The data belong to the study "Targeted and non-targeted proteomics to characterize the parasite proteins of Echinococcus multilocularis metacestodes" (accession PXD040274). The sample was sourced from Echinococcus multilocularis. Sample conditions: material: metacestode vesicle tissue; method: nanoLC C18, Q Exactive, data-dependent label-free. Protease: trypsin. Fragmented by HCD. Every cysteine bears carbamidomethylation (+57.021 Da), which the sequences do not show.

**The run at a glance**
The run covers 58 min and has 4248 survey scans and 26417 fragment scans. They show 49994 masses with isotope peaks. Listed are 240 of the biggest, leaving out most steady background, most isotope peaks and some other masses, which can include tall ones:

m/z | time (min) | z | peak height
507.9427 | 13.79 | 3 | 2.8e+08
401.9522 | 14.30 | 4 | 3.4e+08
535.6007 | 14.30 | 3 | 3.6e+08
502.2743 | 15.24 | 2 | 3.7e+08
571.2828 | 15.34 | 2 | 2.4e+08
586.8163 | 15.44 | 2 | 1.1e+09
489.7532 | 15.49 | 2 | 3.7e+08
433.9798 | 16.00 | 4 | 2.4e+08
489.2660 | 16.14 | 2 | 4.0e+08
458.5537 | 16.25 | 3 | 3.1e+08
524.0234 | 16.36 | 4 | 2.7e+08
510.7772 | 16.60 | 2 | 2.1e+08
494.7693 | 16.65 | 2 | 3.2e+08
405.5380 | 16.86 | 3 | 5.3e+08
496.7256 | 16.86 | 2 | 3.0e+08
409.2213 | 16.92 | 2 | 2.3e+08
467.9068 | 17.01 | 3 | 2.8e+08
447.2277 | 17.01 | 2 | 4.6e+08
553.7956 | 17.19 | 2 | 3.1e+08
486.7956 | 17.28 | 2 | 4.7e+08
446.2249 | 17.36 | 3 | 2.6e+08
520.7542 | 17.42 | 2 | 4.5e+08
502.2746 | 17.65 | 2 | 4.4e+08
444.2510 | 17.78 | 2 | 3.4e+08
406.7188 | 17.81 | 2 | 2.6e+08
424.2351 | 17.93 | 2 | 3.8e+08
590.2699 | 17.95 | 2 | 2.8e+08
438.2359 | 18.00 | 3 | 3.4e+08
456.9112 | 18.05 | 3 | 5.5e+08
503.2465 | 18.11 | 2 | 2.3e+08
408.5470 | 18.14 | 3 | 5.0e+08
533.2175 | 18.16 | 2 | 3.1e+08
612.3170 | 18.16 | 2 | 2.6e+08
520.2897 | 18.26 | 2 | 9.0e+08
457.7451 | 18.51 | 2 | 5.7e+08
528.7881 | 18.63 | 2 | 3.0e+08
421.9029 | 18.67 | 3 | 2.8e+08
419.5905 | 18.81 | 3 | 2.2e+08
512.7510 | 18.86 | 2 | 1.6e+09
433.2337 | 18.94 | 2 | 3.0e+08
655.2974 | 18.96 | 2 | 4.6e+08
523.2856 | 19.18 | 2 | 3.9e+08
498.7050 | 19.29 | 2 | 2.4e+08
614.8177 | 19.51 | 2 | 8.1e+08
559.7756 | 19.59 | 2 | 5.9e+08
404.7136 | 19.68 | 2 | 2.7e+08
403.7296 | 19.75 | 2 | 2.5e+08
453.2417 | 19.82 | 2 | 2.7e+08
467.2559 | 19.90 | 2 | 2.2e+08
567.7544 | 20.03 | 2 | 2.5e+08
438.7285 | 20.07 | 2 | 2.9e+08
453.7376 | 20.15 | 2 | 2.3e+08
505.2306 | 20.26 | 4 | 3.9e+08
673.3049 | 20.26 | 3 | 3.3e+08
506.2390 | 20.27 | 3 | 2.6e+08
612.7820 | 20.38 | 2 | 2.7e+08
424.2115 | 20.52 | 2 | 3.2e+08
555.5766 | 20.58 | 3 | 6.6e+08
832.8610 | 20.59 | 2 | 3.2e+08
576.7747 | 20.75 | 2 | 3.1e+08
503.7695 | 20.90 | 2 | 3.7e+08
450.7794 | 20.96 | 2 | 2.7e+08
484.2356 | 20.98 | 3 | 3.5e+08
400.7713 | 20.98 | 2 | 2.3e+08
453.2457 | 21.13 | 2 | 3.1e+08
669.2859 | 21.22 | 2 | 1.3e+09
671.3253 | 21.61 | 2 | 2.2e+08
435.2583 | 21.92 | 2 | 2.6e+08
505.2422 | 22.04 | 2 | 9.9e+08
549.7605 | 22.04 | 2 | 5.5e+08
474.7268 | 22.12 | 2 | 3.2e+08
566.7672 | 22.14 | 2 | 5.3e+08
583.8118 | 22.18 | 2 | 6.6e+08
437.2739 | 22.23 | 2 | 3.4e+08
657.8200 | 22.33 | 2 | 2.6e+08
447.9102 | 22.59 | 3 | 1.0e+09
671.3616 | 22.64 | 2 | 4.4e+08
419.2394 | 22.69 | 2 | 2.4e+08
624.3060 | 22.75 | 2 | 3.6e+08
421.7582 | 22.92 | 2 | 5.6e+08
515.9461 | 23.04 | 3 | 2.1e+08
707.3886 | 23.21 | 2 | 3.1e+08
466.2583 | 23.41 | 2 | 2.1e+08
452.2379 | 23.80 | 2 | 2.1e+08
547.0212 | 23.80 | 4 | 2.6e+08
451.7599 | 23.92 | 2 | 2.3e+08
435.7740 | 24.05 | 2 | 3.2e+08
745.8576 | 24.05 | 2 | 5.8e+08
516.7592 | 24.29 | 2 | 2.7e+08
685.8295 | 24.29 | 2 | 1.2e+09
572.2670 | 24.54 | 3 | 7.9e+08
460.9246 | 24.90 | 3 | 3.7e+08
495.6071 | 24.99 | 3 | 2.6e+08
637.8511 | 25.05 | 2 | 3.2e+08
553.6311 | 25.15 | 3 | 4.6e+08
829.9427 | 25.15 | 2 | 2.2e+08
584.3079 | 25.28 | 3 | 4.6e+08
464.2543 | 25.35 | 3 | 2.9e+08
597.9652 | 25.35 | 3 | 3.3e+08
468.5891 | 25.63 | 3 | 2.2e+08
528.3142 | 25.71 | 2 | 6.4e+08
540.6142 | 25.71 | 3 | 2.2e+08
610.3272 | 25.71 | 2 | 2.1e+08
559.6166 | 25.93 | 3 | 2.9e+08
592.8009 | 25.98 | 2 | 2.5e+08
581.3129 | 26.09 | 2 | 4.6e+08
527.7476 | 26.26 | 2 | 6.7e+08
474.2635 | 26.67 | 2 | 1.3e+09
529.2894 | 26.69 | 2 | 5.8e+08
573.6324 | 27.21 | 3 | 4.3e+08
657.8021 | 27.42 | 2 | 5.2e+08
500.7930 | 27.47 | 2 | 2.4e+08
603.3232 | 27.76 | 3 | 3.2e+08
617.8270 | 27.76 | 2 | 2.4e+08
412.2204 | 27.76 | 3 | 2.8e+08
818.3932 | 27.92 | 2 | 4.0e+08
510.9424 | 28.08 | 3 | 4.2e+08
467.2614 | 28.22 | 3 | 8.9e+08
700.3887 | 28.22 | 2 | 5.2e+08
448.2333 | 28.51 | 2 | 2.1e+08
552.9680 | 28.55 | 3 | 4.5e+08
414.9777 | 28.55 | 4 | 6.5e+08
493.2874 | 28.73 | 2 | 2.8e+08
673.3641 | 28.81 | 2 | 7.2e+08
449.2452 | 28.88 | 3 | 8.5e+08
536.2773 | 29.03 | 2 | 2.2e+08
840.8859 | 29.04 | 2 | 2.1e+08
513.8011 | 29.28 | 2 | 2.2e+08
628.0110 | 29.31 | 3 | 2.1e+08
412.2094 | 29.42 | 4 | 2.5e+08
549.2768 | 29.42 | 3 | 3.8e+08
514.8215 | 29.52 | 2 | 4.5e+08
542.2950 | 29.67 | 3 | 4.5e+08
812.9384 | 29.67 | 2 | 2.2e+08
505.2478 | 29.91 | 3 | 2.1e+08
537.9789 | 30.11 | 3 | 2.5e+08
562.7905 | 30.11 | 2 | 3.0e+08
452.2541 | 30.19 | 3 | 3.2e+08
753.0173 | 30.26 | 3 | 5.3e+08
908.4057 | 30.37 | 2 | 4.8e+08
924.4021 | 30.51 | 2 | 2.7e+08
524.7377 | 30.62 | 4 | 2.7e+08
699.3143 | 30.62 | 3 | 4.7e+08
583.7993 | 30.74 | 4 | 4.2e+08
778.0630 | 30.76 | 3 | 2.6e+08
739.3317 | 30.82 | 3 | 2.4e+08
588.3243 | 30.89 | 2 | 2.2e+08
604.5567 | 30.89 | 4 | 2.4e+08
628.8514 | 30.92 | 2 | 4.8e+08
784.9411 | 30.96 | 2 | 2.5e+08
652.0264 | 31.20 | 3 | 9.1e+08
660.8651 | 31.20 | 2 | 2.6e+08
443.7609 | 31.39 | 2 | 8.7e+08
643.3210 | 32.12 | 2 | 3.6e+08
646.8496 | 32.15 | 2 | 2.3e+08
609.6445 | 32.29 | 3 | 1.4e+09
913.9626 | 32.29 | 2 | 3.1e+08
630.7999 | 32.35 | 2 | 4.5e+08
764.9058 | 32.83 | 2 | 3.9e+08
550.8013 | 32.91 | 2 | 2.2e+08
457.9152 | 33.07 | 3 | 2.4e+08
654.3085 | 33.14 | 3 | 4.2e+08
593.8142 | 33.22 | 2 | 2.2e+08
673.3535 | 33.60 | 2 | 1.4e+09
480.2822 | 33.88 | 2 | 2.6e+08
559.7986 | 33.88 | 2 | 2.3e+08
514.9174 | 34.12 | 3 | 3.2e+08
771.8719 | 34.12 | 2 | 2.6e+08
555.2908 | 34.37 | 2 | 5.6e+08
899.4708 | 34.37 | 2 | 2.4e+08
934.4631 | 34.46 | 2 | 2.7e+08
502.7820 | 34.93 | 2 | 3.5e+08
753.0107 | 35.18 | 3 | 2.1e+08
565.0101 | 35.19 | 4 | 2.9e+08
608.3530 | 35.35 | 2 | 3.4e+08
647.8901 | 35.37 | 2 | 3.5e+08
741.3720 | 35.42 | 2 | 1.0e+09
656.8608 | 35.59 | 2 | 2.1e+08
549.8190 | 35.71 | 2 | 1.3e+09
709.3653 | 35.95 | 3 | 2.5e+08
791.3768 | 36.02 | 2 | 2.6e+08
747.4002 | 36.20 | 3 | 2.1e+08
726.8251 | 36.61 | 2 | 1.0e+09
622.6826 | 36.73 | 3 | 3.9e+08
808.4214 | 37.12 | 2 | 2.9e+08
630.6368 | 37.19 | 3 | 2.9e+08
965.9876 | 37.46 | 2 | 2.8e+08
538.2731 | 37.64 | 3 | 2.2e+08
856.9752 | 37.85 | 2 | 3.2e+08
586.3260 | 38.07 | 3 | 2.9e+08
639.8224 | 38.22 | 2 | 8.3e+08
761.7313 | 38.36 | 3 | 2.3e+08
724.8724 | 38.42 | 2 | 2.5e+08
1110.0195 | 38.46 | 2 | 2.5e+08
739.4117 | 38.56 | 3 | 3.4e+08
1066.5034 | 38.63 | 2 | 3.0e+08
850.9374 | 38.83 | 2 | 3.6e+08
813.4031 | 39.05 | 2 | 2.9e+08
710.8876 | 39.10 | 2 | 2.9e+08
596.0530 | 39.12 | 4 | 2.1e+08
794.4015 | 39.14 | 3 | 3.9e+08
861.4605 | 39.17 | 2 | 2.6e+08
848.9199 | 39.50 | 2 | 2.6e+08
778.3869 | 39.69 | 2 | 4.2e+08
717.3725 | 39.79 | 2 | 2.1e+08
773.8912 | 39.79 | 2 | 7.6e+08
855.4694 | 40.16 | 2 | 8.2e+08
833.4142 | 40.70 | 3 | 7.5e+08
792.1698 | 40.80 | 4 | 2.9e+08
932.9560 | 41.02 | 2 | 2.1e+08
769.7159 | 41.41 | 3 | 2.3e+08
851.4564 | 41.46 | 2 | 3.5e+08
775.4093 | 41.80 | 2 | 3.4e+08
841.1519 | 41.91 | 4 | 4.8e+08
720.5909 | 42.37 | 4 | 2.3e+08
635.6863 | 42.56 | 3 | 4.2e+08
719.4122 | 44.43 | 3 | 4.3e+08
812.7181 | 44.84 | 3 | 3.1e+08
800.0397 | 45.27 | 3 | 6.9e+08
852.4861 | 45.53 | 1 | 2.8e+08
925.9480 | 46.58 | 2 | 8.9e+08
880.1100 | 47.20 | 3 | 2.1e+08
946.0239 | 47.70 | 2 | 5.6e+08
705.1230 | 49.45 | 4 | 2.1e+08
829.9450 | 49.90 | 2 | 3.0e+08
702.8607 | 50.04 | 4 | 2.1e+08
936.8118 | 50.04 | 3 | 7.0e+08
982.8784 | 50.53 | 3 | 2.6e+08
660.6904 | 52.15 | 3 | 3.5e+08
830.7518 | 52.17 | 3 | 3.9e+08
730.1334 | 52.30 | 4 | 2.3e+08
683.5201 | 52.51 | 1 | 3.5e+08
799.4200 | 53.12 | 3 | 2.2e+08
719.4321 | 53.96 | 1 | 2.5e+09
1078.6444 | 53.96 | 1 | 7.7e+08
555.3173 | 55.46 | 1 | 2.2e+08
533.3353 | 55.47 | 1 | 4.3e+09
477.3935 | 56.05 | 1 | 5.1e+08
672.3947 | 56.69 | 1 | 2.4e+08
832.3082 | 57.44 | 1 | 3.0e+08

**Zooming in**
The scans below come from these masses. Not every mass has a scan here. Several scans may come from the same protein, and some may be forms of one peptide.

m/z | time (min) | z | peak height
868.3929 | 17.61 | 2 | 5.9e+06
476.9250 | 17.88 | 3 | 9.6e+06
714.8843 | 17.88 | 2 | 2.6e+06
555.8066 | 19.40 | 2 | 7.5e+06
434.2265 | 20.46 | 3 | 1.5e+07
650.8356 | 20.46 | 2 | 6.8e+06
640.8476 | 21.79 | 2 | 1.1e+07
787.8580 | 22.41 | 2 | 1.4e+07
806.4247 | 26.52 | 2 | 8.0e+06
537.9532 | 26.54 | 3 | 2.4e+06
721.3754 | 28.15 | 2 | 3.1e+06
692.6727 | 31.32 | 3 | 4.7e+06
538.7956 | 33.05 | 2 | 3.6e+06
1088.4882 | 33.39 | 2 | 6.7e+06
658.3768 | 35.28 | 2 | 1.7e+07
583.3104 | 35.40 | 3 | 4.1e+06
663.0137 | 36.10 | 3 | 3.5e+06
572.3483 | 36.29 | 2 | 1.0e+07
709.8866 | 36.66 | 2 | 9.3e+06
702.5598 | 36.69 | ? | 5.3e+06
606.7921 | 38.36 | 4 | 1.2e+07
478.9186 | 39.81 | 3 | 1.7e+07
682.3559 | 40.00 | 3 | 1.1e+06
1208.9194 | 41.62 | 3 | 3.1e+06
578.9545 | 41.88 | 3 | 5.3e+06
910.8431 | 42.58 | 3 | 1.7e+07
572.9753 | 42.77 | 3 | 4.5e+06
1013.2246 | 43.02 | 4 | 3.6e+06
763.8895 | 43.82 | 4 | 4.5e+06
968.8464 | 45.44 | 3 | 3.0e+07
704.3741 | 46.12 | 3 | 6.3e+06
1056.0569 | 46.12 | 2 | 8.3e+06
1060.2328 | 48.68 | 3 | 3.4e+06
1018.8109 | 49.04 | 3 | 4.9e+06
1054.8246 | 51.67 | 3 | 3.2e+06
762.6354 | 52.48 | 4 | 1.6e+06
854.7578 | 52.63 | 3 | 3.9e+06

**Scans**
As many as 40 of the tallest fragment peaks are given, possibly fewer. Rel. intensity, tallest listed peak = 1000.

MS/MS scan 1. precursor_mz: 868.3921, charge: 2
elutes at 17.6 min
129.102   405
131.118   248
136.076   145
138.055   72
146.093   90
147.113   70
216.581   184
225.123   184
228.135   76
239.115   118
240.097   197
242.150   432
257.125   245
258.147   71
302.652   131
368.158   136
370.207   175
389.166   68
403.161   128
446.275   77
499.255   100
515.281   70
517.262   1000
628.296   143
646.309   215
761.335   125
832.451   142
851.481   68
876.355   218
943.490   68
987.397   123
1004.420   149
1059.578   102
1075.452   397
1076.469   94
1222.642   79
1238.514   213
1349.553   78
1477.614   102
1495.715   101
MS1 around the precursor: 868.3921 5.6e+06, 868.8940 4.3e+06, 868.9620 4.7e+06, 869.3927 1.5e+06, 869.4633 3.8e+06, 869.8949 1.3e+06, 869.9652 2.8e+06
Interpreted peaks: y1-H2O = 129.102, Imm-Y = 136.076, y1 = 147.113, b2-NH3 = 225.123, b2 = 242.150, QQ internal = 257.125, y2-H2O = 258.147, b3 = 370.207, y5-H2O = 499.255, y5 = 517.262, y6-H2O = 628.296, y6 = 646.309, y7 = 761.335, y8 = 876.355, y9-NH3 = 987.397, y9 = 1004.420, y10 = 1075.452, y11 = 1238.514, y12-NH3 = 1349.553, y13-NH3 = 1477.614
Best candidate: LQQQYAQDDEPGSEK
Match confidence: confident

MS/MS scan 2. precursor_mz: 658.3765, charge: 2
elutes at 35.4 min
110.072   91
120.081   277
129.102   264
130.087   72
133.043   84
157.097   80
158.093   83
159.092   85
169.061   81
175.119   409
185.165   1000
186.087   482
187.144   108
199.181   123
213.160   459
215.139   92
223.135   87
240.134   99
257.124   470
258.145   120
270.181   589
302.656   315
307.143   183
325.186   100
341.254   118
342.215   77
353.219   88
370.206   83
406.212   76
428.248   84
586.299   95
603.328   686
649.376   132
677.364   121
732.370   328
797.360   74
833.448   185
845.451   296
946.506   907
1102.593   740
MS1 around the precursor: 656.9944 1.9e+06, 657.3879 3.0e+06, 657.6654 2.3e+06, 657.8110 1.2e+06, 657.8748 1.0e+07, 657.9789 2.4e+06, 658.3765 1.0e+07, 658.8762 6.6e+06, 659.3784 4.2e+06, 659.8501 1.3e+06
Interpreted peaks: VG-CO internal = 129.102, VG internal = 157.097, y1-NH3 = 158.093, y1 = 175.119, a2 = 185.165, TI-CO internal = 187.144, b2 = 213.160, TI internal = 215.139, GVT-H2O internal = 240.134, GVT internal = 258.145, b3 = 270.181, y5-NH3 = 586.299, y5 = 603.328, y6 = 732.370, y7 = 845.451, y8 = 946.506, y10 = 1102.593
Best candidate: IVGVTIEPMSIR as its M+1 isotope
Match confidence: confident

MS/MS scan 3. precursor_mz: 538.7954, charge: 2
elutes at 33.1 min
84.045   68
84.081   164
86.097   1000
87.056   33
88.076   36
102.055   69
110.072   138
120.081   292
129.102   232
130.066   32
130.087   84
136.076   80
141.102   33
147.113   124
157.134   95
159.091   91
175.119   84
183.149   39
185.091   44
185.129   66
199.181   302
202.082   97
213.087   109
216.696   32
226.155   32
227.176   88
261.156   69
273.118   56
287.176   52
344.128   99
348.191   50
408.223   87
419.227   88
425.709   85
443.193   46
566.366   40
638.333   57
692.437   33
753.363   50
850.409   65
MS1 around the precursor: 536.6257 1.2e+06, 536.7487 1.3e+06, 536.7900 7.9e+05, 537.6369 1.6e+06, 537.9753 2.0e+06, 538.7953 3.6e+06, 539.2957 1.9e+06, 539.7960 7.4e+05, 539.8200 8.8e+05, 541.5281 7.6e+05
Interpreted peaks: Imm-K-NH3 = 84.081, Imm-L/I = 86.097, Imm-N = 87.056, Imm-F = 120.081, y1-H2O = 129.102, y1-NH3 = 130.087, y1 = 147.113, PD-CO internal = 185.091, a2 = 199.181, PD internal = 213.087, b2 = 227.176, y2 = 261.156, PDM internal = 344.128, y3 = 408.223, y7++ = 425.709, PDMV internal = 443.193, y5 = 638.333, y6 = 753.363, y7 = 850.409
Best candidate: ILPDMVFNK
Match confidence: confident

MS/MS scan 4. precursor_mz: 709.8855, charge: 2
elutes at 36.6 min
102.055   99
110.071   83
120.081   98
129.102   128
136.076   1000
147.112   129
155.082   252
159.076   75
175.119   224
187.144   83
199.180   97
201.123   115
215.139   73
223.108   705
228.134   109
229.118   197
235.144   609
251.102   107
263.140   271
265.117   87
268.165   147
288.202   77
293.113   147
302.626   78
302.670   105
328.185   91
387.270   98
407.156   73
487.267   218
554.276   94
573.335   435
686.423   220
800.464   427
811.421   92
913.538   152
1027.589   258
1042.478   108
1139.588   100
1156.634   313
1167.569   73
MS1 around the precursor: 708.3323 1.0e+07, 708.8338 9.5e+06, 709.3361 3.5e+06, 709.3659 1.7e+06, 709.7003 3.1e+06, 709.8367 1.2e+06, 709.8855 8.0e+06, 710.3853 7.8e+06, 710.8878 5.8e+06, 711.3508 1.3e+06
Interpreted peaks: Imm-E = 102.055, Imm-Y = 136.076, y1 = 175.119, EV-CO internal = 201.123, NL internal = 228.134, EV internal = 229.118, a2 = 235.144, b2 = 263.140, YE-CO internal = 265.117, y2 = 288.202, YE internal = 293.113, y3 = 387.270, YEN internal = 407.156, y5 = 573.335, y6 = 686.423, y7 = 800.464, y8 = 913.538, y9 = 1027.589, y10 = 1156.634
Best candidate: VYENLNIGEVLR
Match confidence: confident

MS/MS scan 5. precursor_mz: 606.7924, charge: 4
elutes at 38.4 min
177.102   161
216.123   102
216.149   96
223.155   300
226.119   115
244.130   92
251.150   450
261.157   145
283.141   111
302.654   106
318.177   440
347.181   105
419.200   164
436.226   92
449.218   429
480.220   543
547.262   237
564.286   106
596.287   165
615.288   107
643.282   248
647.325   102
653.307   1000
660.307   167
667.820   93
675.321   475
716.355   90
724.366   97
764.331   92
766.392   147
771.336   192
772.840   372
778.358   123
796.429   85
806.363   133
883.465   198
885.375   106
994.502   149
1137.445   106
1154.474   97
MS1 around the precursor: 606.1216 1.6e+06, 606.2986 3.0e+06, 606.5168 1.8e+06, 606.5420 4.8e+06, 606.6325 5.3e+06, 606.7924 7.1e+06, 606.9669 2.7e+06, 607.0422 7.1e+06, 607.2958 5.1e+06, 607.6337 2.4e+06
Interpreted peaks: a2 = 223.155, y2-NH3 = 244.130, b2 = 251.150, y2 = 261.157, y3 = 318.177, b3-H2O = 347.181, y4 = 449.218, b4 = 480.220, y5 = 596.287, a5 = 615.288, b5 = 643.282, y6 = 653.307, b13-NH3++ = 764.331, y7 = 766.392, b6 = 771.336, b13++ = 772.840, b7 = 885.375, y9 = 994.502, b10 = 1154.474
Best candidate: HLNDYQNGPDKFDLLGFMGNK as its M+1 isotope
Match confidence: fairly confident

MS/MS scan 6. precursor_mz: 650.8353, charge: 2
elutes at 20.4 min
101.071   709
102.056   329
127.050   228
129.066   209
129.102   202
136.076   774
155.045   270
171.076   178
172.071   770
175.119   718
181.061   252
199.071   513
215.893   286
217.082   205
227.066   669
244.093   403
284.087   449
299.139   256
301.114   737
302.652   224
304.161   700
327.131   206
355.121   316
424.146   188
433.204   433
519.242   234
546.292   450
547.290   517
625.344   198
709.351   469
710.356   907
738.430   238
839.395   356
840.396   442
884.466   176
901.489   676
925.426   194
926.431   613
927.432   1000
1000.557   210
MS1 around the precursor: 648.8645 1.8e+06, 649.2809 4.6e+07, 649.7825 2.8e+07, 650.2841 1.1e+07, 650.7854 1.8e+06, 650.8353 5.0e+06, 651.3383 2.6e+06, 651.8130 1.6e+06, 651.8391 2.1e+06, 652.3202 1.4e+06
Interpreted peaks: Imm-E = 102.056, y1-H2O = 129.102, Imm-Y = 136.076, b2-NH3 = 155.045, b2 = 172.071, b3-NH3 = 284.087, b3 = 301.114, y5 = 625.344, y6 = 738.430, y7-NH3 = 884.466, y7 = 901.489, y8 = 1000.557
Best candidate: GNEVYLNNHLK
Match confidence: confident

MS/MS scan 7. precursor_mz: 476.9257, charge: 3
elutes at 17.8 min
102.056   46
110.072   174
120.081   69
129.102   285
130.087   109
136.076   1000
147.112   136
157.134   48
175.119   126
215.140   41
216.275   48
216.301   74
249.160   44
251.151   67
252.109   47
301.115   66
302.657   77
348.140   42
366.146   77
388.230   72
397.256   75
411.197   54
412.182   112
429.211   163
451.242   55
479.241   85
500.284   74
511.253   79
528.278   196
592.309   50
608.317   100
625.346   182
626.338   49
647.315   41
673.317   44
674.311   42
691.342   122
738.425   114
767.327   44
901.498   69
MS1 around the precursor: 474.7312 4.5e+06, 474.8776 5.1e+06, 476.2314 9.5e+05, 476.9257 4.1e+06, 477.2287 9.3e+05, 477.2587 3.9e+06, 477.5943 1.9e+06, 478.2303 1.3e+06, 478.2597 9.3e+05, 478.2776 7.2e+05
Relative to scan 6, the neutral mass is about 128.10 Da heavier. The peaks in common include scan 6's y5, y6 and y7. Moved by the same mass: that scan's b3 to 429.211 (b4 here).
Interpreted peaks: Imm-E = 102.056, Imm-H = 110.072, y1-H2O = 129.102, y1-NH3 = 130.087, Imm-Y = 136.076, y1 = 147.112, HL internal = 251.151, NH internal = 252.109, GNE internal = 301.115, y3 = 397.256, b4-H2O = 411.197, b4-NH3 = 412.182, b4 = 429.211, y7++ = 451.242, a5 = 500.284, b5-NH3 = 511.253, b5 = 528.278, y5-NH3 = 608.317, y5 = 625.346, b6-NH3 = 674.311, b6 = 691.342, y6 = 738.425, y7 = 901.498
Best candidate: KGNEVYLNNHLK
Match confidence: confident

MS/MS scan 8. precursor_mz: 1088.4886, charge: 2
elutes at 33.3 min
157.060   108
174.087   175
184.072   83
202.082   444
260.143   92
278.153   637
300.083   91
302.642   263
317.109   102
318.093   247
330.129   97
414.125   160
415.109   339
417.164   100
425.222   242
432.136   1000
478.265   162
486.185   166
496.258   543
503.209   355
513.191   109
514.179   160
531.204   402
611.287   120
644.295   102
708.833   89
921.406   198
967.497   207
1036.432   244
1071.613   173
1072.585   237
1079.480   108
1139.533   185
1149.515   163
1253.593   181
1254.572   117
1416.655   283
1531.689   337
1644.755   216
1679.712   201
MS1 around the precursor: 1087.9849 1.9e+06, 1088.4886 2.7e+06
Interpreted peaks: nothing assigned
Best candidate: no peptide assigned

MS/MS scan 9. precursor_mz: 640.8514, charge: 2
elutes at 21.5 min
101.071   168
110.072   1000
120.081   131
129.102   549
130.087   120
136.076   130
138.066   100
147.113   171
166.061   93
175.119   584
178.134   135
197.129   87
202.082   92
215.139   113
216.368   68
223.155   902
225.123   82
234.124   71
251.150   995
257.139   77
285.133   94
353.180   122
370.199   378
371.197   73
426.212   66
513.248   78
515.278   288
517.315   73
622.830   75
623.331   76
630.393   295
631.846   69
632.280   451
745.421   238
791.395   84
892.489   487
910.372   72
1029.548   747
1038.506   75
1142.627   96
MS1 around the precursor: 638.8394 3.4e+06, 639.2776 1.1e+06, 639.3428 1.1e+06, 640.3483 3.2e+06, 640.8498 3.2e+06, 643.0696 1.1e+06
Interpreted peaks: nothing assigned
Best candidate: none found

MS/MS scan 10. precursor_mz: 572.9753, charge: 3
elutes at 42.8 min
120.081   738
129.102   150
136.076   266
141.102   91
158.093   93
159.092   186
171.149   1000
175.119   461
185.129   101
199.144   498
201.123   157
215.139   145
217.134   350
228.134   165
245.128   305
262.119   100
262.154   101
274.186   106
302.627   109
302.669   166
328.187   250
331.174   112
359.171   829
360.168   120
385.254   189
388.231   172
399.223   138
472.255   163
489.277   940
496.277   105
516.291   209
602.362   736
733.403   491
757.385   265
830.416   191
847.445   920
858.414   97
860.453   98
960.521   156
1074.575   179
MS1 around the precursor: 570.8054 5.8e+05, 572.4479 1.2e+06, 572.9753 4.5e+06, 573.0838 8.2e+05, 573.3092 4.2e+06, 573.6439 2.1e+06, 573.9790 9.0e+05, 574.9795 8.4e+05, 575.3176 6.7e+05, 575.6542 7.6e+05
Interpreted peaks: Imm-F = 120.081, y1-NH3 = 158.093, a2 = 171.149, y1 = 175.119, b2 = 199.144, LT internal = 215.139, PF-CO internal = 217.134, NI internal = 228.134, PF internal = 245.128, FN internal = 262.119, y2 = 274.186, b3 = 328.187, PFN internal = 359.171, y3 = 388.231, b4 = 399.223, y4-NH3 = 472.255, y4 = 489.277, b5 = 496.277, y5 = 602.362, y6 = 733.403, b7 = 757.385, y7-NH3 = 830.416, y7 = 847.445, y8 = 960.521, y9 = 1074.575
Best candidate: VVEAPFNINMLTNVR
Match confidence: confident

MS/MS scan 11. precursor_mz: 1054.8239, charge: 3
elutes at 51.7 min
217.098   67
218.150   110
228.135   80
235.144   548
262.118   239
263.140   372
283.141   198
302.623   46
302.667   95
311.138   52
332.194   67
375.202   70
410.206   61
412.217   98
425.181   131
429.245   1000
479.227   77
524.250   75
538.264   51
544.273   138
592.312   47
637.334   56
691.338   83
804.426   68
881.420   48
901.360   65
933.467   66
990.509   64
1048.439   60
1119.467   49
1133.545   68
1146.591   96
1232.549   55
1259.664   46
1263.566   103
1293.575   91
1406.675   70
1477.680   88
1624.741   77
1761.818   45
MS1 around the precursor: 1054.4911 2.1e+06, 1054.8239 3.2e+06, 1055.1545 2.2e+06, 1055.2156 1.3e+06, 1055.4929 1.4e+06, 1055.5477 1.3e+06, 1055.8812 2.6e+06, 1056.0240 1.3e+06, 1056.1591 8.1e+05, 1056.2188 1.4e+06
Interpreted peaks: y2 = 218.150, NL internal = 228.135, a2 = 235.144, FN internal = 262.118, b2 = 263.140, PNA internal = 283.141, YF internal = 311.138, y3 = 332.194, FNL internal = 375.202, b3 = 410.206, y4-NH3 = 412.217, YFN internal = 425.181, y4 = 429.245, b4 = 524.250, YFNL internal = 538.264, y5 = 544.273, b5 = 637.334, y6 = 691.338, y7 = 804.426, y15++ = 881.420, y8 = 933.467, y10 = 1133.545, y11 = 1293.575, y12 = 1406.675, y13 = 1477.680, y14 = 1624.741, y15 = 1761.818
Best candidate: VYFNLGEYDDALHFALCAEELFDPNAK as its M+1 isotope
Match confidence: confident

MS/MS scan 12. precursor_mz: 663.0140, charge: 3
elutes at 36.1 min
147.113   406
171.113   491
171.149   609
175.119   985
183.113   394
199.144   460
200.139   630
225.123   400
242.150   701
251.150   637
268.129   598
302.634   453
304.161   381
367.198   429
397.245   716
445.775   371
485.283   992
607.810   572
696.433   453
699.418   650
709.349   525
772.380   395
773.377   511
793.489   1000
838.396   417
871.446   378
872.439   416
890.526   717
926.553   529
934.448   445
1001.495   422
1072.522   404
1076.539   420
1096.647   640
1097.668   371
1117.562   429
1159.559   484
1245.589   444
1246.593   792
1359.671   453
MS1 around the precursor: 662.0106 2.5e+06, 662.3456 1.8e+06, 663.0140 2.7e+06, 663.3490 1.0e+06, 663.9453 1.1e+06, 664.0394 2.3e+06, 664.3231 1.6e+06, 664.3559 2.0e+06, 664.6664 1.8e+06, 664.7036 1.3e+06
Interpreted peaks: y1 = 147.113, y7++ = 397.245, y8++ = 445.775, y6 = 696.433, y7 = 793.489, y8 = 890.526, b9 = 934.448
Best candidate: SNAKPSMFAYPPPLPIEK
Match confidence: leaning

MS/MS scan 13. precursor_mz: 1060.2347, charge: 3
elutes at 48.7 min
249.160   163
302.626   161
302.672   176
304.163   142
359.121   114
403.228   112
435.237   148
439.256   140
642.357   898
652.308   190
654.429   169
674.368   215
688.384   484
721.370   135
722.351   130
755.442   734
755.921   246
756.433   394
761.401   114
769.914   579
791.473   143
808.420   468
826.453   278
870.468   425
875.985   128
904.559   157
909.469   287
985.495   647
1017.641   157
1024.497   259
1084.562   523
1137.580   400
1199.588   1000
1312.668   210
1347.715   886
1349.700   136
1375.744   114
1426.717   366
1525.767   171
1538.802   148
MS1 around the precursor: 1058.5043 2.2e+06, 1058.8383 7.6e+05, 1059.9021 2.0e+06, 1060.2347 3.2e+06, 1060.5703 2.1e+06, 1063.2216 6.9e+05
Interpreted peaks: y2 = 304.163, DNE internal = 359.121, y3 = 403.228, y6 = 642.357, b6 = 654.429, b12++ = 688.384, y7 = 755.442, b13-NH3++ = 761.401, b13++ = 769.914, b7 = 791.473, b14++ = 826.453, y8 = 870.468, b15++ = 875.985, b8 = 904.559, y9 = 985.495, b9 = 1017.641, y10 = 1084.562, y11 = 1199.588, y12 = 1312.668, b12 = 1375.744, y13 = 1426.717, y14 = 1525.767, b13 = 1538.802
Best candidate: KIDALIHLIDNEYIVNIDVDDLPAAVER as its M+2 isotope
Match confidence: confident

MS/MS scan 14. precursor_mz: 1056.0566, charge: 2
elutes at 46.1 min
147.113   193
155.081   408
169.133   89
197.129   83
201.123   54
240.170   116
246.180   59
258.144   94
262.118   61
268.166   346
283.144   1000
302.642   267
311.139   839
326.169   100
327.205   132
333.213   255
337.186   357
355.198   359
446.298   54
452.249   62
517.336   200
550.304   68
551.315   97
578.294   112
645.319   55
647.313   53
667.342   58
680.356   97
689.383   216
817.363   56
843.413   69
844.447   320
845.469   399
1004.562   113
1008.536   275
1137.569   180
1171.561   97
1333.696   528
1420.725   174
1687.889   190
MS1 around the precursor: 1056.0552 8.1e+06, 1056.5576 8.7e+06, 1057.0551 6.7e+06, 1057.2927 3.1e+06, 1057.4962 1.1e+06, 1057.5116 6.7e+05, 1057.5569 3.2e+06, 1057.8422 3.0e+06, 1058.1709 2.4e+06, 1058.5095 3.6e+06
Interpreted peaks: y1 = 147.113, PG internal = 155.081, PV-CO internal = 169.133, PV internal = 197.129, LS internal = 201.123, y2 = 246.180, GLS internal = 258.144, IPG internal = 268.166, a2 = 283.144, b2 = 311.139, PVE internal = 326.169, y3 = 333.213, PGLS internal = 355.198, y4 = 446.298, PGLSP internal = 452.249, y5 = 517.336, a5 = 550.304, PGLSPV internal = 551.315, b5 = 578.294, PVEYGV internal = 645.319, y13++ = 667.342, y7 = 689.383, y17++ = 844.447, y9 = 845.469, y10 = 1008.536, y11 = 1137.569, y13 = 1333.696, y14 = 1420.725, y17 = 1687.889
Best candidate: FYIPGLSPVEYGVGDAISVK
Match confidence: confident

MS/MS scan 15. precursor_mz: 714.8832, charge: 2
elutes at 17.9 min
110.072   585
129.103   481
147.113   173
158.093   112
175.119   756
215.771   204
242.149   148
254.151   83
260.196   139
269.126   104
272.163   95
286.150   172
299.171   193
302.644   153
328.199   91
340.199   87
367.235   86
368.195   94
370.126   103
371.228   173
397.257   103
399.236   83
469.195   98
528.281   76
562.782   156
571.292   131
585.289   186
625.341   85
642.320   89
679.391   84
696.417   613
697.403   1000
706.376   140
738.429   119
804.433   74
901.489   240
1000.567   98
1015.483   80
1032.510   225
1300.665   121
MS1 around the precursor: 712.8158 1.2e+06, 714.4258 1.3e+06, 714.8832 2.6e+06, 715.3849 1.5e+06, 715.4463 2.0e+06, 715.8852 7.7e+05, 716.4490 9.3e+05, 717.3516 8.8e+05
The same neutral mass as scan 7, in a different charge state and at about the same time. Recurring here: scan 7's b5, y1, y3, y5, y6 and y7.
Interpreted peaks: Imm-H = 110.072, y1-H2O = 129.103, y1 = 147.113, y2 = 260.196, y3 = 397.257, b5 = 528.281, b10++ = 585.289, y5 = 625.341, y11-NH3++ = 642.320, parent-NH3++ = 706.376, y6 = 738.429, b7 = 804.433, y7 = 901.489, y8 = 1000.567, b9-NH3 = 1015.483, b9 = 1032.510, y11 = 1300.665
Best candidate: KGNEVYLNNHLK
Match confidence: confident

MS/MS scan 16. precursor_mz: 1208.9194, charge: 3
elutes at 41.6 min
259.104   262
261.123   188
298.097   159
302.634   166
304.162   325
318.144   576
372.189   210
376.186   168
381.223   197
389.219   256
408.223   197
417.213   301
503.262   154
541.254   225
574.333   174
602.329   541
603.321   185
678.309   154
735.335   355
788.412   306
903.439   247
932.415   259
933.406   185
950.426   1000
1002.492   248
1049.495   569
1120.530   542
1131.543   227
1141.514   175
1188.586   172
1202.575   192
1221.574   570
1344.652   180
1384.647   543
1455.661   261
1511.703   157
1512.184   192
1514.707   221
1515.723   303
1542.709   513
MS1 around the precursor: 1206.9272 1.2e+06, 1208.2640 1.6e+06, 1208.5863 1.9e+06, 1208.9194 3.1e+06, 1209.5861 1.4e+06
Interpreted peaks: nothing assigned
Best candidate: no confident match

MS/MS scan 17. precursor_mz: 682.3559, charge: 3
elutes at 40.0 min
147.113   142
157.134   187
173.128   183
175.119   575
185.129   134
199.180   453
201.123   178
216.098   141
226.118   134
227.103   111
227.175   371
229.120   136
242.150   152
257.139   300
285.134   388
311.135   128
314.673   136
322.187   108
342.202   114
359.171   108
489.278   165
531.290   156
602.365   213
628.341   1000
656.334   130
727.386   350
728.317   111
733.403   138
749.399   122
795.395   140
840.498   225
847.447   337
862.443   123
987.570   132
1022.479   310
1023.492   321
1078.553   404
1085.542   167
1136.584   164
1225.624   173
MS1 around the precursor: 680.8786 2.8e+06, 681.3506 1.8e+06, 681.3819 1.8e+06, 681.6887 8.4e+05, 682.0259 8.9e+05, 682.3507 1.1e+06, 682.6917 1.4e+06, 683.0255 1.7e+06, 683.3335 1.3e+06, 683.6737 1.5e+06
Compared with scan 10, the neutral mass is about 328.14 Da heavier. The peaks in common include that scan's y1, y4, y5, y6 and y7. Shifted by that mass: scan 10's b3 to 656.334 (b6 here), b7 to 1085.542 (b10 here).
Interpreted peaks: y1 = 175.119, PFN internal = 359.171, y4 = 489.278, y5 = 602.365, a6 = 628.341, b6 = 656.334, b7 = 727.386, y6 = 733.403, y7 = 847.447, b10 = 1085.542
Best candidate: GDRVVEAPFNINMLTNVR
Match confidence: fairly confident

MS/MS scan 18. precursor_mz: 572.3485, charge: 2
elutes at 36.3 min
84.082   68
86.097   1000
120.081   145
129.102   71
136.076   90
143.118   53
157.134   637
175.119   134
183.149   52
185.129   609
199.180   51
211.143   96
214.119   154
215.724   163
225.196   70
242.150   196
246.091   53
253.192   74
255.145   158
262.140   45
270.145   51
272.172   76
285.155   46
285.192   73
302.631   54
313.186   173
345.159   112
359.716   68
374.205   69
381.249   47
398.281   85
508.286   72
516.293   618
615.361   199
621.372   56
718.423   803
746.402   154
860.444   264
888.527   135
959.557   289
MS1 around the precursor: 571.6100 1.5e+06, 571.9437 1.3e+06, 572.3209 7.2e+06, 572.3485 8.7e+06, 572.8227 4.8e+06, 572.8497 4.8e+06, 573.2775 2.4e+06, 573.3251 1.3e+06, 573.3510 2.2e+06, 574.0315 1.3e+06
Interpreted peaks: Imm-L/I = 86.097, Imm-Y = 136.076, a2 = 157.134, y1 = 175.119, LP-CO internal = 183.149, b2 = 185.129, LP internal = 211.143, LAG internal = 242.150, a4 = 285.192, b4 = 313.186, y6++ = 359.716, PLY internal = 374.205, GLPL internal = 381.249, y4 = 508.286, y5 = 621.372, y6 = 718.423, y8 = 888.527, y9 = 959.557
Best candidate: ALAGLPLYVAR
Match confidence: confident

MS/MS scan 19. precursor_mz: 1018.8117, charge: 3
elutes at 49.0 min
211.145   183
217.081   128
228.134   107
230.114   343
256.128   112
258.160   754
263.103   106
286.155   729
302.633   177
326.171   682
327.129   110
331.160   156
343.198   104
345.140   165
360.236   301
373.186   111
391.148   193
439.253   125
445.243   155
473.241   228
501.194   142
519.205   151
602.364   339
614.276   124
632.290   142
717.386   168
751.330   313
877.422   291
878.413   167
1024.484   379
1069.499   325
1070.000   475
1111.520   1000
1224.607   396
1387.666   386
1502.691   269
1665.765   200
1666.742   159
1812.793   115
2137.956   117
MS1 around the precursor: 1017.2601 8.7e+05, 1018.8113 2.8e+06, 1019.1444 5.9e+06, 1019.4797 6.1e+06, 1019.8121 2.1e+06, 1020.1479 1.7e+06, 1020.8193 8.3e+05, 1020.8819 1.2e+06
Interpreted peaks: LP internal = 211.145, DT internal = 217.081, TQ internal = 230.114, a2 = 258.160, DF internal = 263.103, b2 = 286.155, PID internal = 326.171, DTQ-H2O internal = 327.129, TQL internal = 343.198, DTQ internal = 345.140, y3 = 360.236, b3 = 373.186, SSDT internal = 391.148, LPID internal = 439.253, PIDF internal = 473.241, y5 = 602.364, y6 = 717.386, PIDFYD internal = 751.330, y7 = 877.422, y8 = 1024.484, y17++ = 1069.499, y17++ 13C = 1070.000, y9 = 1111.520, y10 = 1224.607, y11 = 1387.666, y12 = 1502.691, y13 = 1665.765, y14 = 1812.793, y17 = 2137.956
Best candidate: VWSSDTQLPIDFYDYLSFCDLEGKR
Match confidence: confident

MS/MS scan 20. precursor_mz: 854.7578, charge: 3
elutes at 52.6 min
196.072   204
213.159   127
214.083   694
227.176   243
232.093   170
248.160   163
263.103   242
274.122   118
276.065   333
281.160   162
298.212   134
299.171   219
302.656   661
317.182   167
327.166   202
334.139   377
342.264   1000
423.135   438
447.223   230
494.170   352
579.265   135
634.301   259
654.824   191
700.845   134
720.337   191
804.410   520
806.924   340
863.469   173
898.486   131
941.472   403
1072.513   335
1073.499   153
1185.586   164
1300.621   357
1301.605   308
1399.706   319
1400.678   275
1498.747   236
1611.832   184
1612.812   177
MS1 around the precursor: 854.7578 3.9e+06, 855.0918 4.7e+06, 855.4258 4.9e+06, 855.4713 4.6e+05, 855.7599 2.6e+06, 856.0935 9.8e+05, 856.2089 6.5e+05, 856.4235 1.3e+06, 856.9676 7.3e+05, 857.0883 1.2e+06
Interpreted peaks: b3-H2O = 214.083, b3 = 232.093, y2 = 248.160, AIL internal = 298.212, b4-H2O = 327.166, DFA internal = 334.139, CDF internal = 423.135, DFAI internal = 447.223, CDFA internal = 494.170, y5 = 634.301, y7 = 804.410, y16++ = 898.486, y8 = 941.472, y9 = 1072.513, y10 = 1185.586, y11 = 1300.621, y12 = 1399.706, y13 = 1498.747, y14 = 1611.832
Best candidate: GSSLCDFAILVVDIMHGIEEQTK
Match confidence: confident

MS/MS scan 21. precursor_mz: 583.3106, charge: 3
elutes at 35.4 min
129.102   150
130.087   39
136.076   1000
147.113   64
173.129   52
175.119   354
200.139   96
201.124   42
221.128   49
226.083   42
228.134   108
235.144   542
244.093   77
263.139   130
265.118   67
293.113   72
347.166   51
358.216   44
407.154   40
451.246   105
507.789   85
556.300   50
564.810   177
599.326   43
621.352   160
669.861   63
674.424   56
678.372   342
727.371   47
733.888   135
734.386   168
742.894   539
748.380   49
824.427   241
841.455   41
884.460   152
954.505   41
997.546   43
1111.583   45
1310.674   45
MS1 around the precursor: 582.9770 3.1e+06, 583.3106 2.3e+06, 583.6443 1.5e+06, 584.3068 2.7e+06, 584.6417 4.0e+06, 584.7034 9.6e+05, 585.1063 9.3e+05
Interpreted peaks: Imm-Y = 136.076, y1 = 175.119, NL-CO internal = 200.139, EN-H2O internal = 226.083, NL internal = 228.134, a2 = 235.144, EN internal = 244.093, b2 = 263.139, YE-CO internal = 265.118, YE internal = 293.113, y3 = 347.166, y6++ = 358.216, YEN internal = 407.154, y8++ = 451.246, y9++ = 507.789, y10-NH3++ = 556.300, y10++ = 564.810, y5-NH3 = 599.326, y11++ = 621.352, y12-NH3++ = 669.861, y12++ = 678.372, y13-H2O++ = 733.888, y13-NH3++ = 734.386, y13++ = 742.894, y14++ = 824.427, y8-NH3 = 884.460, y9-NH3 = 997.546, y10-NH3 = 1111.583
Best candidate: VYENLNIGEVLRGDR as its M+1 isotope
Match confidence: confident

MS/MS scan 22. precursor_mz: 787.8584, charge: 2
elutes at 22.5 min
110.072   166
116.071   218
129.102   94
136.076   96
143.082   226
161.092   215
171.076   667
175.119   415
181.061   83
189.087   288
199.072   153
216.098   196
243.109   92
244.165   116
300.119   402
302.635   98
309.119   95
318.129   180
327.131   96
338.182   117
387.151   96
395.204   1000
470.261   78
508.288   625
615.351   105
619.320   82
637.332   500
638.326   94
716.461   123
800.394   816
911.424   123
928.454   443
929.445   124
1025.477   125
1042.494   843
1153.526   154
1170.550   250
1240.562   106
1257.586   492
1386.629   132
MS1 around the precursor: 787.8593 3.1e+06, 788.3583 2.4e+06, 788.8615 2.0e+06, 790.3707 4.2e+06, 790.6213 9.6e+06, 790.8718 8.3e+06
Interpreted peaks: Imm-Y = 136.076, a2 = 161.092, b2-H2O = 171.076, y1 = 175.119, b2 = 189.087, SQ internal = 216.098, QN internal = 243.109, b3-H2O = 300.119, b3 = 318.129, y2 = 338.182, b4-H2O = 387.151, y3 = 395.204, y4 = 508.288, y5-H2O = 619.320, y5 = 637.332, y6 = 800.394, y7-NH3 = 911.424, y7 = 928.454, y8-NH3 = 1025.477, y8 = 1042.494, y9-NH3 = 1153.526, y9 = 1170.550, y10-NH3 = 1240.562, y10 = 1257.586, y11 = 1386.629
Best candidate: STESQNQYEIGYR
Match confidence: confident

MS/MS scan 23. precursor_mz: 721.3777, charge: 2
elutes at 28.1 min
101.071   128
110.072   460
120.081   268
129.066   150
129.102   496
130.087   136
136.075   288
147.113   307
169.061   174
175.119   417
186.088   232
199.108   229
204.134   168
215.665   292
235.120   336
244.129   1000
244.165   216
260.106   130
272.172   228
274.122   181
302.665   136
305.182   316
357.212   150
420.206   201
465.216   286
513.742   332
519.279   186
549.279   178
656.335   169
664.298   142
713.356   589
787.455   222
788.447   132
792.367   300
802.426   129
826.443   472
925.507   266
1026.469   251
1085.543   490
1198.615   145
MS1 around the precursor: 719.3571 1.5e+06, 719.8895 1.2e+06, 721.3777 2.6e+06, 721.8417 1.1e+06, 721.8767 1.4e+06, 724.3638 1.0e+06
Interpreted peaks: Imm-H = 110.072, y1-H2O = 129.102, y1-NH3 = 130.087, y1 = 147.113, y2 = 204.134, b3 = 244.129, CV internal = 260.106, IC internal = 274.122, y3 = 305.182, b4 = 357.212, y4 = 420.206, y5 = 519.279, y6 = 656.335, y7 = 713.356, y8 = 826.443, y9 = 925.507, y10 = 1085.543, y11 = 1198.615
Best candidate: SGVICVLGHVDTGK
Match confidence: confident

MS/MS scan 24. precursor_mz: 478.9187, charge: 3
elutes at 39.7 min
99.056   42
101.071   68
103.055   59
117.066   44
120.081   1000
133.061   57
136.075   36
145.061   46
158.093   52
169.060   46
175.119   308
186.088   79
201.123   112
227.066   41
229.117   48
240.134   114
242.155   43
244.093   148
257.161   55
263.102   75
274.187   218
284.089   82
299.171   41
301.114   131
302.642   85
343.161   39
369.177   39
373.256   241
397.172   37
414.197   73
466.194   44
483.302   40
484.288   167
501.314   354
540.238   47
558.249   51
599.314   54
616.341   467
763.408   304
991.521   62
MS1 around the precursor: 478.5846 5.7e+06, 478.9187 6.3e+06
Interpreted peaks: nothing assigned
Best candidate: no peptide assigned

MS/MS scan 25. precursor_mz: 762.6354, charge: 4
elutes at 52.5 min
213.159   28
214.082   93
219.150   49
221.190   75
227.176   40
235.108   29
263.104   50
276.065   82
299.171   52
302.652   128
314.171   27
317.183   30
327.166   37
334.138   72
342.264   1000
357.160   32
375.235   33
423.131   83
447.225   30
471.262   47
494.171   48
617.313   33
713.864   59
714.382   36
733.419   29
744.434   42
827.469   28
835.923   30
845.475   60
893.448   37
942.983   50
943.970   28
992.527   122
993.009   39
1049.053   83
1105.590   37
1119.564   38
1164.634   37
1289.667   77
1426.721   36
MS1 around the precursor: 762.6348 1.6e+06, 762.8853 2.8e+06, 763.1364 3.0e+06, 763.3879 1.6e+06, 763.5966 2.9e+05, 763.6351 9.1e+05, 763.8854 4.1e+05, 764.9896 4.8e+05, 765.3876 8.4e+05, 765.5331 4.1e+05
Relative to scan 20, the neutral mass is about 485.26 Da heavier. Shifted by that mass: that scan's y2 to 733.419 (y6 here), y5 to 1119.564 (y9 here), y7 to 1289.667 (y11 here), y8 to 1426.721 (y12 here).
Interpreted peaks: b3-H2O = 214.082, VVD internal = 314.171, b4-H2O = 327.166, DFA internal = 334.138, y3 = 375.235, CDF internal = 423.131, DFAI internal = 447.225, CDFA internal = 494.171, y12++ = 713.864, y6 = 733.419, y14++ = 835.923, y15++ = 893.448, y16++ = 942.983, y17++ = 992.527, y18++ = 1049.053, y19++ = 1105.590, y9 = 1119.564, y11 = 1289.667, y12 = 1426.721
Best candidate: GSSLCDFAILVVDIMHGIEEQTKESIR
Match confidence: fairly confident

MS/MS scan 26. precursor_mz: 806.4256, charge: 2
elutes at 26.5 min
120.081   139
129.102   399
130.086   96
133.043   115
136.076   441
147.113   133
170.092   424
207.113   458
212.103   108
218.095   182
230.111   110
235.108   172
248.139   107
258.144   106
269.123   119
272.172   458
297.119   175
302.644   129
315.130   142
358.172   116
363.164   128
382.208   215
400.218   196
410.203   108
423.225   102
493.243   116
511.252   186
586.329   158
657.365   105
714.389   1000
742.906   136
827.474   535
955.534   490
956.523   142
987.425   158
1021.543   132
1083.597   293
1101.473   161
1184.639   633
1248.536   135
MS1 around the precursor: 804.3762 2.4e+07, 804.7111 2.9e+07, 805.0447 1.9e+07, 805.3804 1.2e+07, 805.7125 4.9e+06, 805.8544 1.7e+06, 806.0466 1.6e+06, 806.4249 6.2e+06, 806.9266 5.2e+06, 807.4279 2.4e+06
Interpreted peaks: a3 = 230.111, y2 = 272.172, b4-H2O = 297.119, b4 = 315.130, TQQ internal = 358.172, GITQ internal = 400.218, b5-H2O = 410.203, b6-H2O = 511.252, y5 = 586.329, y6 = 657.365, y7 = 714.389, y8 = 827.474, y9 = 955.534, y10 = 1083.597, y11 = 1184.639
Best candidate: EAGGITQQIGATNVPR
Match confidence: confident

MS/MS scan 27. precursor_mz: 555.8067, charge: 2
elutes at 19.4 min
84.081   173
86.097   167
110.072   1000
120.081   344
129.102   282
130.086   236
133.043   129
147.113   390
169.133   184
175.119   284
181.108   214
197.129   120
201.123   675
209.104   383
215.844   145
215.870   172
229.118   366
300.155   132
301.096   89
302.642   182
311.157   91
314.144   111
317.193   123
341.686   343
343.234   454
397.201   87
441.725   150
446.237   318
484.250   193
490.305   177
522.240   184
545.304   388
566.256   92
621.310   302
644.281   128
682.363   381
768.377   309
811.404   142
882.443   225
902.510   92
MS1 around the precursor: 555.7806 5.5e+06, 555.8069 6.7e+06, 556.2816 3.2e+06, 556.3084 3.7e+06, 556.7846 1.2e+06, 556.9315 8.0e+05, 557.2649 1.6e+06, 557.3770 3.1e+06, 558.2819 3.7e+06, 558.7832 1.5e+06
Interpreted peaks: Imm-K-NH3 = 84.081, Imm-H = 110.072, Imm-F = 120.081, y1-H2O = 129.102, y1-NH3 = 130.086, y1 = 147.113, PV-CO internal = 169.133, a2 = 181.108, PV internal = 197.129, b2 = 209.104, b6-NH3++ = 302.642, b6++ = 311.157, ANQ internal = 314.144, y3 = 343.234, y4 = 490.305, b5 = 522.240, b6 = 621.310, b7 = 768.377, y8 = 902.510
Best candidate: HANQAVFPVK
Match confidence: confident
Further peaks fit a co-eluting peptide: DLAEHVEAAR, 2+, precursor 555.78. Ions: y1 = 175.119, b2 = 229.118, b3 = 300.155, y3 = 317.193, y4 = 446.237, y5 = 545.304, b5 = 566.256, y6 = 682.363, y7 = 811.404, y8 = 882.443

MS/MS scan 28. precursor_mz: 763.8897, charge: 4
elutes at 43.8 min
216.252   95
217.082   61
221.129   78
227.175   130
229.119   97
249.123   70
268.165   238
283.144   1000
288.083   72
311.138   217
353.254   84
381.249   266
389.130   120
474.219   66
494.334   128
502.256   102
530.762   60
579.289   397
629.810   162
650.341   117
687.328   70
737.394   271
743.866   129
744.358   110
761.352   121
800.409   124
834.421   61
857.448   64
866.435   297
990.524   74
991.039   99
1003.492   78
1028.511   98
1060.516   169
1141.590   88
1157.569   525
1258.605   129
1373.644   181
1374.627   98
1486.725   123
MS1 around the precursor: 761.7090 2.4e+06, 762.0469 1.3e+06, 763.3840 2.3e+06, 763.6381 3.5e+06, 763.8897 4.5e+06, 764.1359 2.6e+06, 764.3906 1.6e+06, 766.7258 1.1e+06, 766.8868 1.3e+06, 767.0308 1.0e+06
Interpreted peaks: DT internal = 217.082, FT-CO internal = 221.129, LL internal = 227.175, DL internal = 229.119, FT internal = 249.123, PGL internal = 268.165, a2 = 283.144, GDD internal = 288.083, b2 = 311.138, PGLL internal = 381.249, TGDD internal = 389.130, PGLLI internal = 494.334, y8++ = 502.256, y9++ = 530.762, y10++ = 579.289, y11++ = 629.810, y12++ = 687.328, y6 = 737.394, y13++ = 743.866, y14++ = 800.409, y7 = 866.435, y18++ = 990.524, y8 = 1003.492, y9 = 1060.516, y10 = 1157.569, y11 = 1258.605, y12 = 1373.644, y13 = 1486.725
Best candidate: YFTGDDLKMPGLLIIDTPGHESFTNLR as its M+2 isotope
Match confidence: fairly confident

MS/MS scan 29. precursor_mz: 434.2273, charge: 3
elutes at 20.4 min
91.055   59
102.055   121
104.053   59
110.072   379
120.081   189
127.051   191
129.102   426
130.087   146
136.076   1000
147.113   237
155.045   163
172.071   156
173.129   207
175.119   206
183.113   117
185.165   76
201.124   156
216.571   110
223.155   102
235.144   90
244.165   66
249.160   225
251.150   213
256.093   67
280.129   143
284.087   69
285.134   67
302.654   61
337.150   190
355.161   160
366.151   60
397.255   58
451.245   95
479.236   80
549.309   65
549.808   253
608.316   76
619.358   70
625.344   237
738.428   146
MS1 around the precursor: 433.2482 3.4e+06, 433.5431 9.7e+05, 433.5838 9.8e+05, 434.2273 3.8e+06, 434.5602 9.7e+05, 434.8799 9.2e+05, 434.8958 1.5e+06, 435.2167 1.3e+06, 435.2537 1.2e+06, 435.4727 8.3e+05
The same neutral mass as scan 6, at another charge and at about the same time. Shared peaks include that scan's b2, y5 and y6.
Interpreted peaks: Imm-E = 102.055, Imm-H = 110.072, y1-H2O = 129.102, y1-NH3 = 130.087, Imm-Y = 136.076, y1 = 147.113, b2-NH3 = 155.045, b2 = 172.071, HL-CO internal = 223.155, HL internal = 251.150, b3-NH3 = 284.087, NNH internal = 366.151, y3 = 397.255, y7++ = 451.245, LNNH internal = 479.236, y5-NH3 = 608.316, y5 = 625.344, y6 = 738.428
Best candidate: GNEVYLNNHLK
Match confidence: confident

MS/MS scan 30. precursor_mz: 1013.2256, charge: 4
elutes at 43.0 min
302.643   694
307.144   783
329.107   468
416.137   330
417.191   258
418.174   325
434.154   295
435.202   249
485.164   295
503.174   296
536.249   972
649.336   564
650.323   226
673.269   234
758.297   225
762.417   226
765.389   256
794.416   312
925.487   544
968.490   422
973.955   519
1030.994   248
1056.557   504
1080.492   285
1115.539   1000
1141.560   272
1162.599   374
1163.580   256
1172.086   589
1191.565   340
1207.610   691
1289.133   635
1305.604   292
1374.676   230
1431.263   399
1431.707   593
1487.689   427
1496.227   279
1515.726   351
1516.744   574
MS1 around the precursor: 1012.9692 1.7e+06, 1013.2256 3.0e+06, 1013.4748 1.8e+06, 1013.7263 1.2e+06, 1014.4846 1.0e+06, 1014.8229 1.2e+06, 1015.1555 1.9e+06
Interpreted peaks: y2 = 307.144, b4-H2O = 329.107, b5-H2O = 416.137, y3-H2O = 417.191, y3-NH3 = 418.174, b5 = 434.154, y3 = 435.202, b6-H2O = 503.174, y4 = 536.249, y5 = 649.336, y6 = 762.417, y7 = 925.487, y17++ = 973.955, y20++ = 1115.539, y9 = 1141.560, y21-NH3++ = 1163.580, y21++ = 1172.086, y22++ = 1207.610, y23++ = 1289.133, y13 = 1487.689
Best candidate: DSSGSSSSVYTEGGGLYALGLIHANHGGTMTDYLLTQCK as its M+2 isotope
Match confidence: fairly confident

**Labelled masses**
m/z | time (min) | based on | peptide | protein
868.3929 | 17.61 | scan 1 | LQQQYAQDDEPGSEK | Eukaryotic translation initiation factor 5B (A0A068YC15)
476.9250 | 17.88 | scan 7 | KGNEVYLNNHLK | Transmembrane 9 superfamily member (A0A068Y5R1)
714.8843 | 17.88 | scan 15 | KGNEVYLNNHLK | Transmembrane 9 superfamily member (A0A068Y5R1)
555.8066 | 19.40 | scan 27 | HANQAVFPVK | Eukaryotic translation initiation factor 5B (A0A068YC15)
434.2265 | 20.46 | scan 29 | GNEVYLNNHLK | Transmembrane 9 superfamily member (A0A068Y5R1)
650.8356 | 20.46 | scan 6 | GNEVYLNNHLK | Transmembrane 9 superfamily member (A0A068Y5R1)
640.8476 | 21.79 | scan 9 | unknown | -
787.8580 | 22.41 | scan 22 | STESQNQYEIGYR | Transmembrane 9 superfamily member (A0A068Y5R1)
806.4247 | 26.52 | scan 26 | EAGGITQQIGATNVPR | Eukaryotic translation initiation factor 5B (A0A068YC15)
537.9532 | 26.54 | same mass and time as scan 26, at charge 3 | EAGGITQQIGATNVPR | Eukaryotic translation initiation factor 5B (A0A068YC15)
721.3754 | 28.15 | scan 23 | SGVICVLGHVDTGK | Eukaryotic translation initiation factor 5B (A0A068YC15)
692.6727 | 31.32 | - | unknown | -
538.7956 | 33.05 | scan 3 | ILPDMVFNK | Eukaryotic translation initiation factor 5B (A0A068YC15)
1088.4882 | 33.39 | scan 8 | unknown | -
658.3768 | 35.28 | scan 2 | IVGVTIEPMSIR as its M+1 isotope | Transmembrane 9 superfamily member (A0A068Y5R1)
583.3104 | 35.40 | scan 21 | VYENLNIGEVLRGDR as its M+1 isotope | Transmembrane 9 superfamily member (A0A068Y5R1)
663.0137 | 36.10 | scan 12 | SNAKPSMFAYPPPLPIEK (uncertain) | 26S proteasome non-ATPase regulatory subunit 1 (A0A068Y087), if the peptide is right
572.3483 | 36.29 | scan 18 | ALAGLPLYVAR | Eukaryotic translation initiation factor 5B (A0A068YC15)
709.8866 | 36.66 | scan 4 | VYENLNIGEVLR | Transmembrane 9 superfamily member (A0A068Y5R1)
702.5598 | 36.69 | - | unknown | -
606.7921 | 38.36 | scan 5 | HLNDYQNGPDKFDLLGFMGNK as its M+1 isotope | MICOS complex subunit MIC60 (A0A068Y803)
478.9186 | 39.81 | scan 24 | unknown | -
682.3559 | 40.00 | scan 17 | GDRVVEAPFNINMLTNVR | Transmembrane 9 superfamily member (A0A068Y5R1)
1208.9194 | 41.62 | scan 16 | unknown | -
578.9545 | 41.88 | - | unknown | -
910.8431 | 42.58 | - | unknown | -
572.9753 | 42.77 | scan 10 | VVEAPFNINMLTNVR | Transmembrane 9 superfamily member (A0A068Y5R1)
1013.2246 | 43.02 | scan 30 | DSSGSSSSVYTEGGGLYALGLIHANHGGTMTDYLLTQCK as its M+2 isotope | 26S proteasome non-ATPase regulatory subunit 1 (A0A068Y087)
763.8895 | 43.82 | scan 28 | YFTGDDLKMPGLLIIDTPGHESFTNLR as its M+2 isotope | Eukaryotic translation initiation factor 5B (A0A068YC15)
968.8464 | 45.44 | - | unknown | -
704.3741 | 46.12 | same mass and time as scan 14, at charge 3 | FYIPGLSPVEYGVGDAISVK | Transmembrane 9 superfamily member (A0A068Y5R1)
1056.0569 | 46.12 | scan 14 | FYIPGLSPVEYGVGDAISVK | Transmembrane 9 superfamily member (A0A068Y5R1)
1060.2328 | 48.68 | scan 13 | KIDALIHLIDNEYIVNIDVDDLPAAVER as its M+2 isotope | Transmembrane 9 superfamily member (A0A068Y5R1)
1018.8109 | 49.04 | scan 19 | VWSSDTQLPIDFYDYLSFCDLEGKR | Transmembrane 9 superfamily member (A0A068Y5R1)
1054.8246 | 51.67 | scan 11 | VYFNLGEYDDALHFALCAEELFDPNAK as its M+1 isotope | 26S proteasome non-ATPase regulatory subunit 1 (A0A068Y087)
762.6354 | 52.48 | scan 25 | GSSLCDFAILVVDIMHGIEEQTKESIR | Eukaryotic translation initiation factor 5B (A0A068YC15)
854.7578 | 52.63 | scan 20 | GSSLCDFAILVVDIMHGIEEQTK | Eukaryotic translation initiation factor 5B (A0A068YC15)

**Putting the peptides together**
- Scans 1, 3, 18, 20, 23, 25, 26, 27 and 28: 9 peptides of Eukaryotic translation initiation factor 5B (EmuJ_000841500, A0A068YC15). These scans cover residues 268-282, 286-299, 315-330, 342-368, 371-397, 596-606, 739-748 and 751-759 of its 875 residues.
- Scans 2, 4, 6, 7, 10, 13, 14, 15, 17, 19, 21, 22 and 29: 11 peptides of Transmembrane 9 superfamily member (EmuJ_000488300, A0A068Y5R1). These scans cover residues 43-62, 66-120, 134-174, 179-190 and 204-215 of its 641 residues.
- Scans 11 and 30: 2 peptides of 26S proteasome non-ATPase regulatory subunit 1 (EmuJ_000517550, A0A068Y087). These scans cover residues 68-94 and 456-494 of its 1208 residues. Scan 12 may belong here too.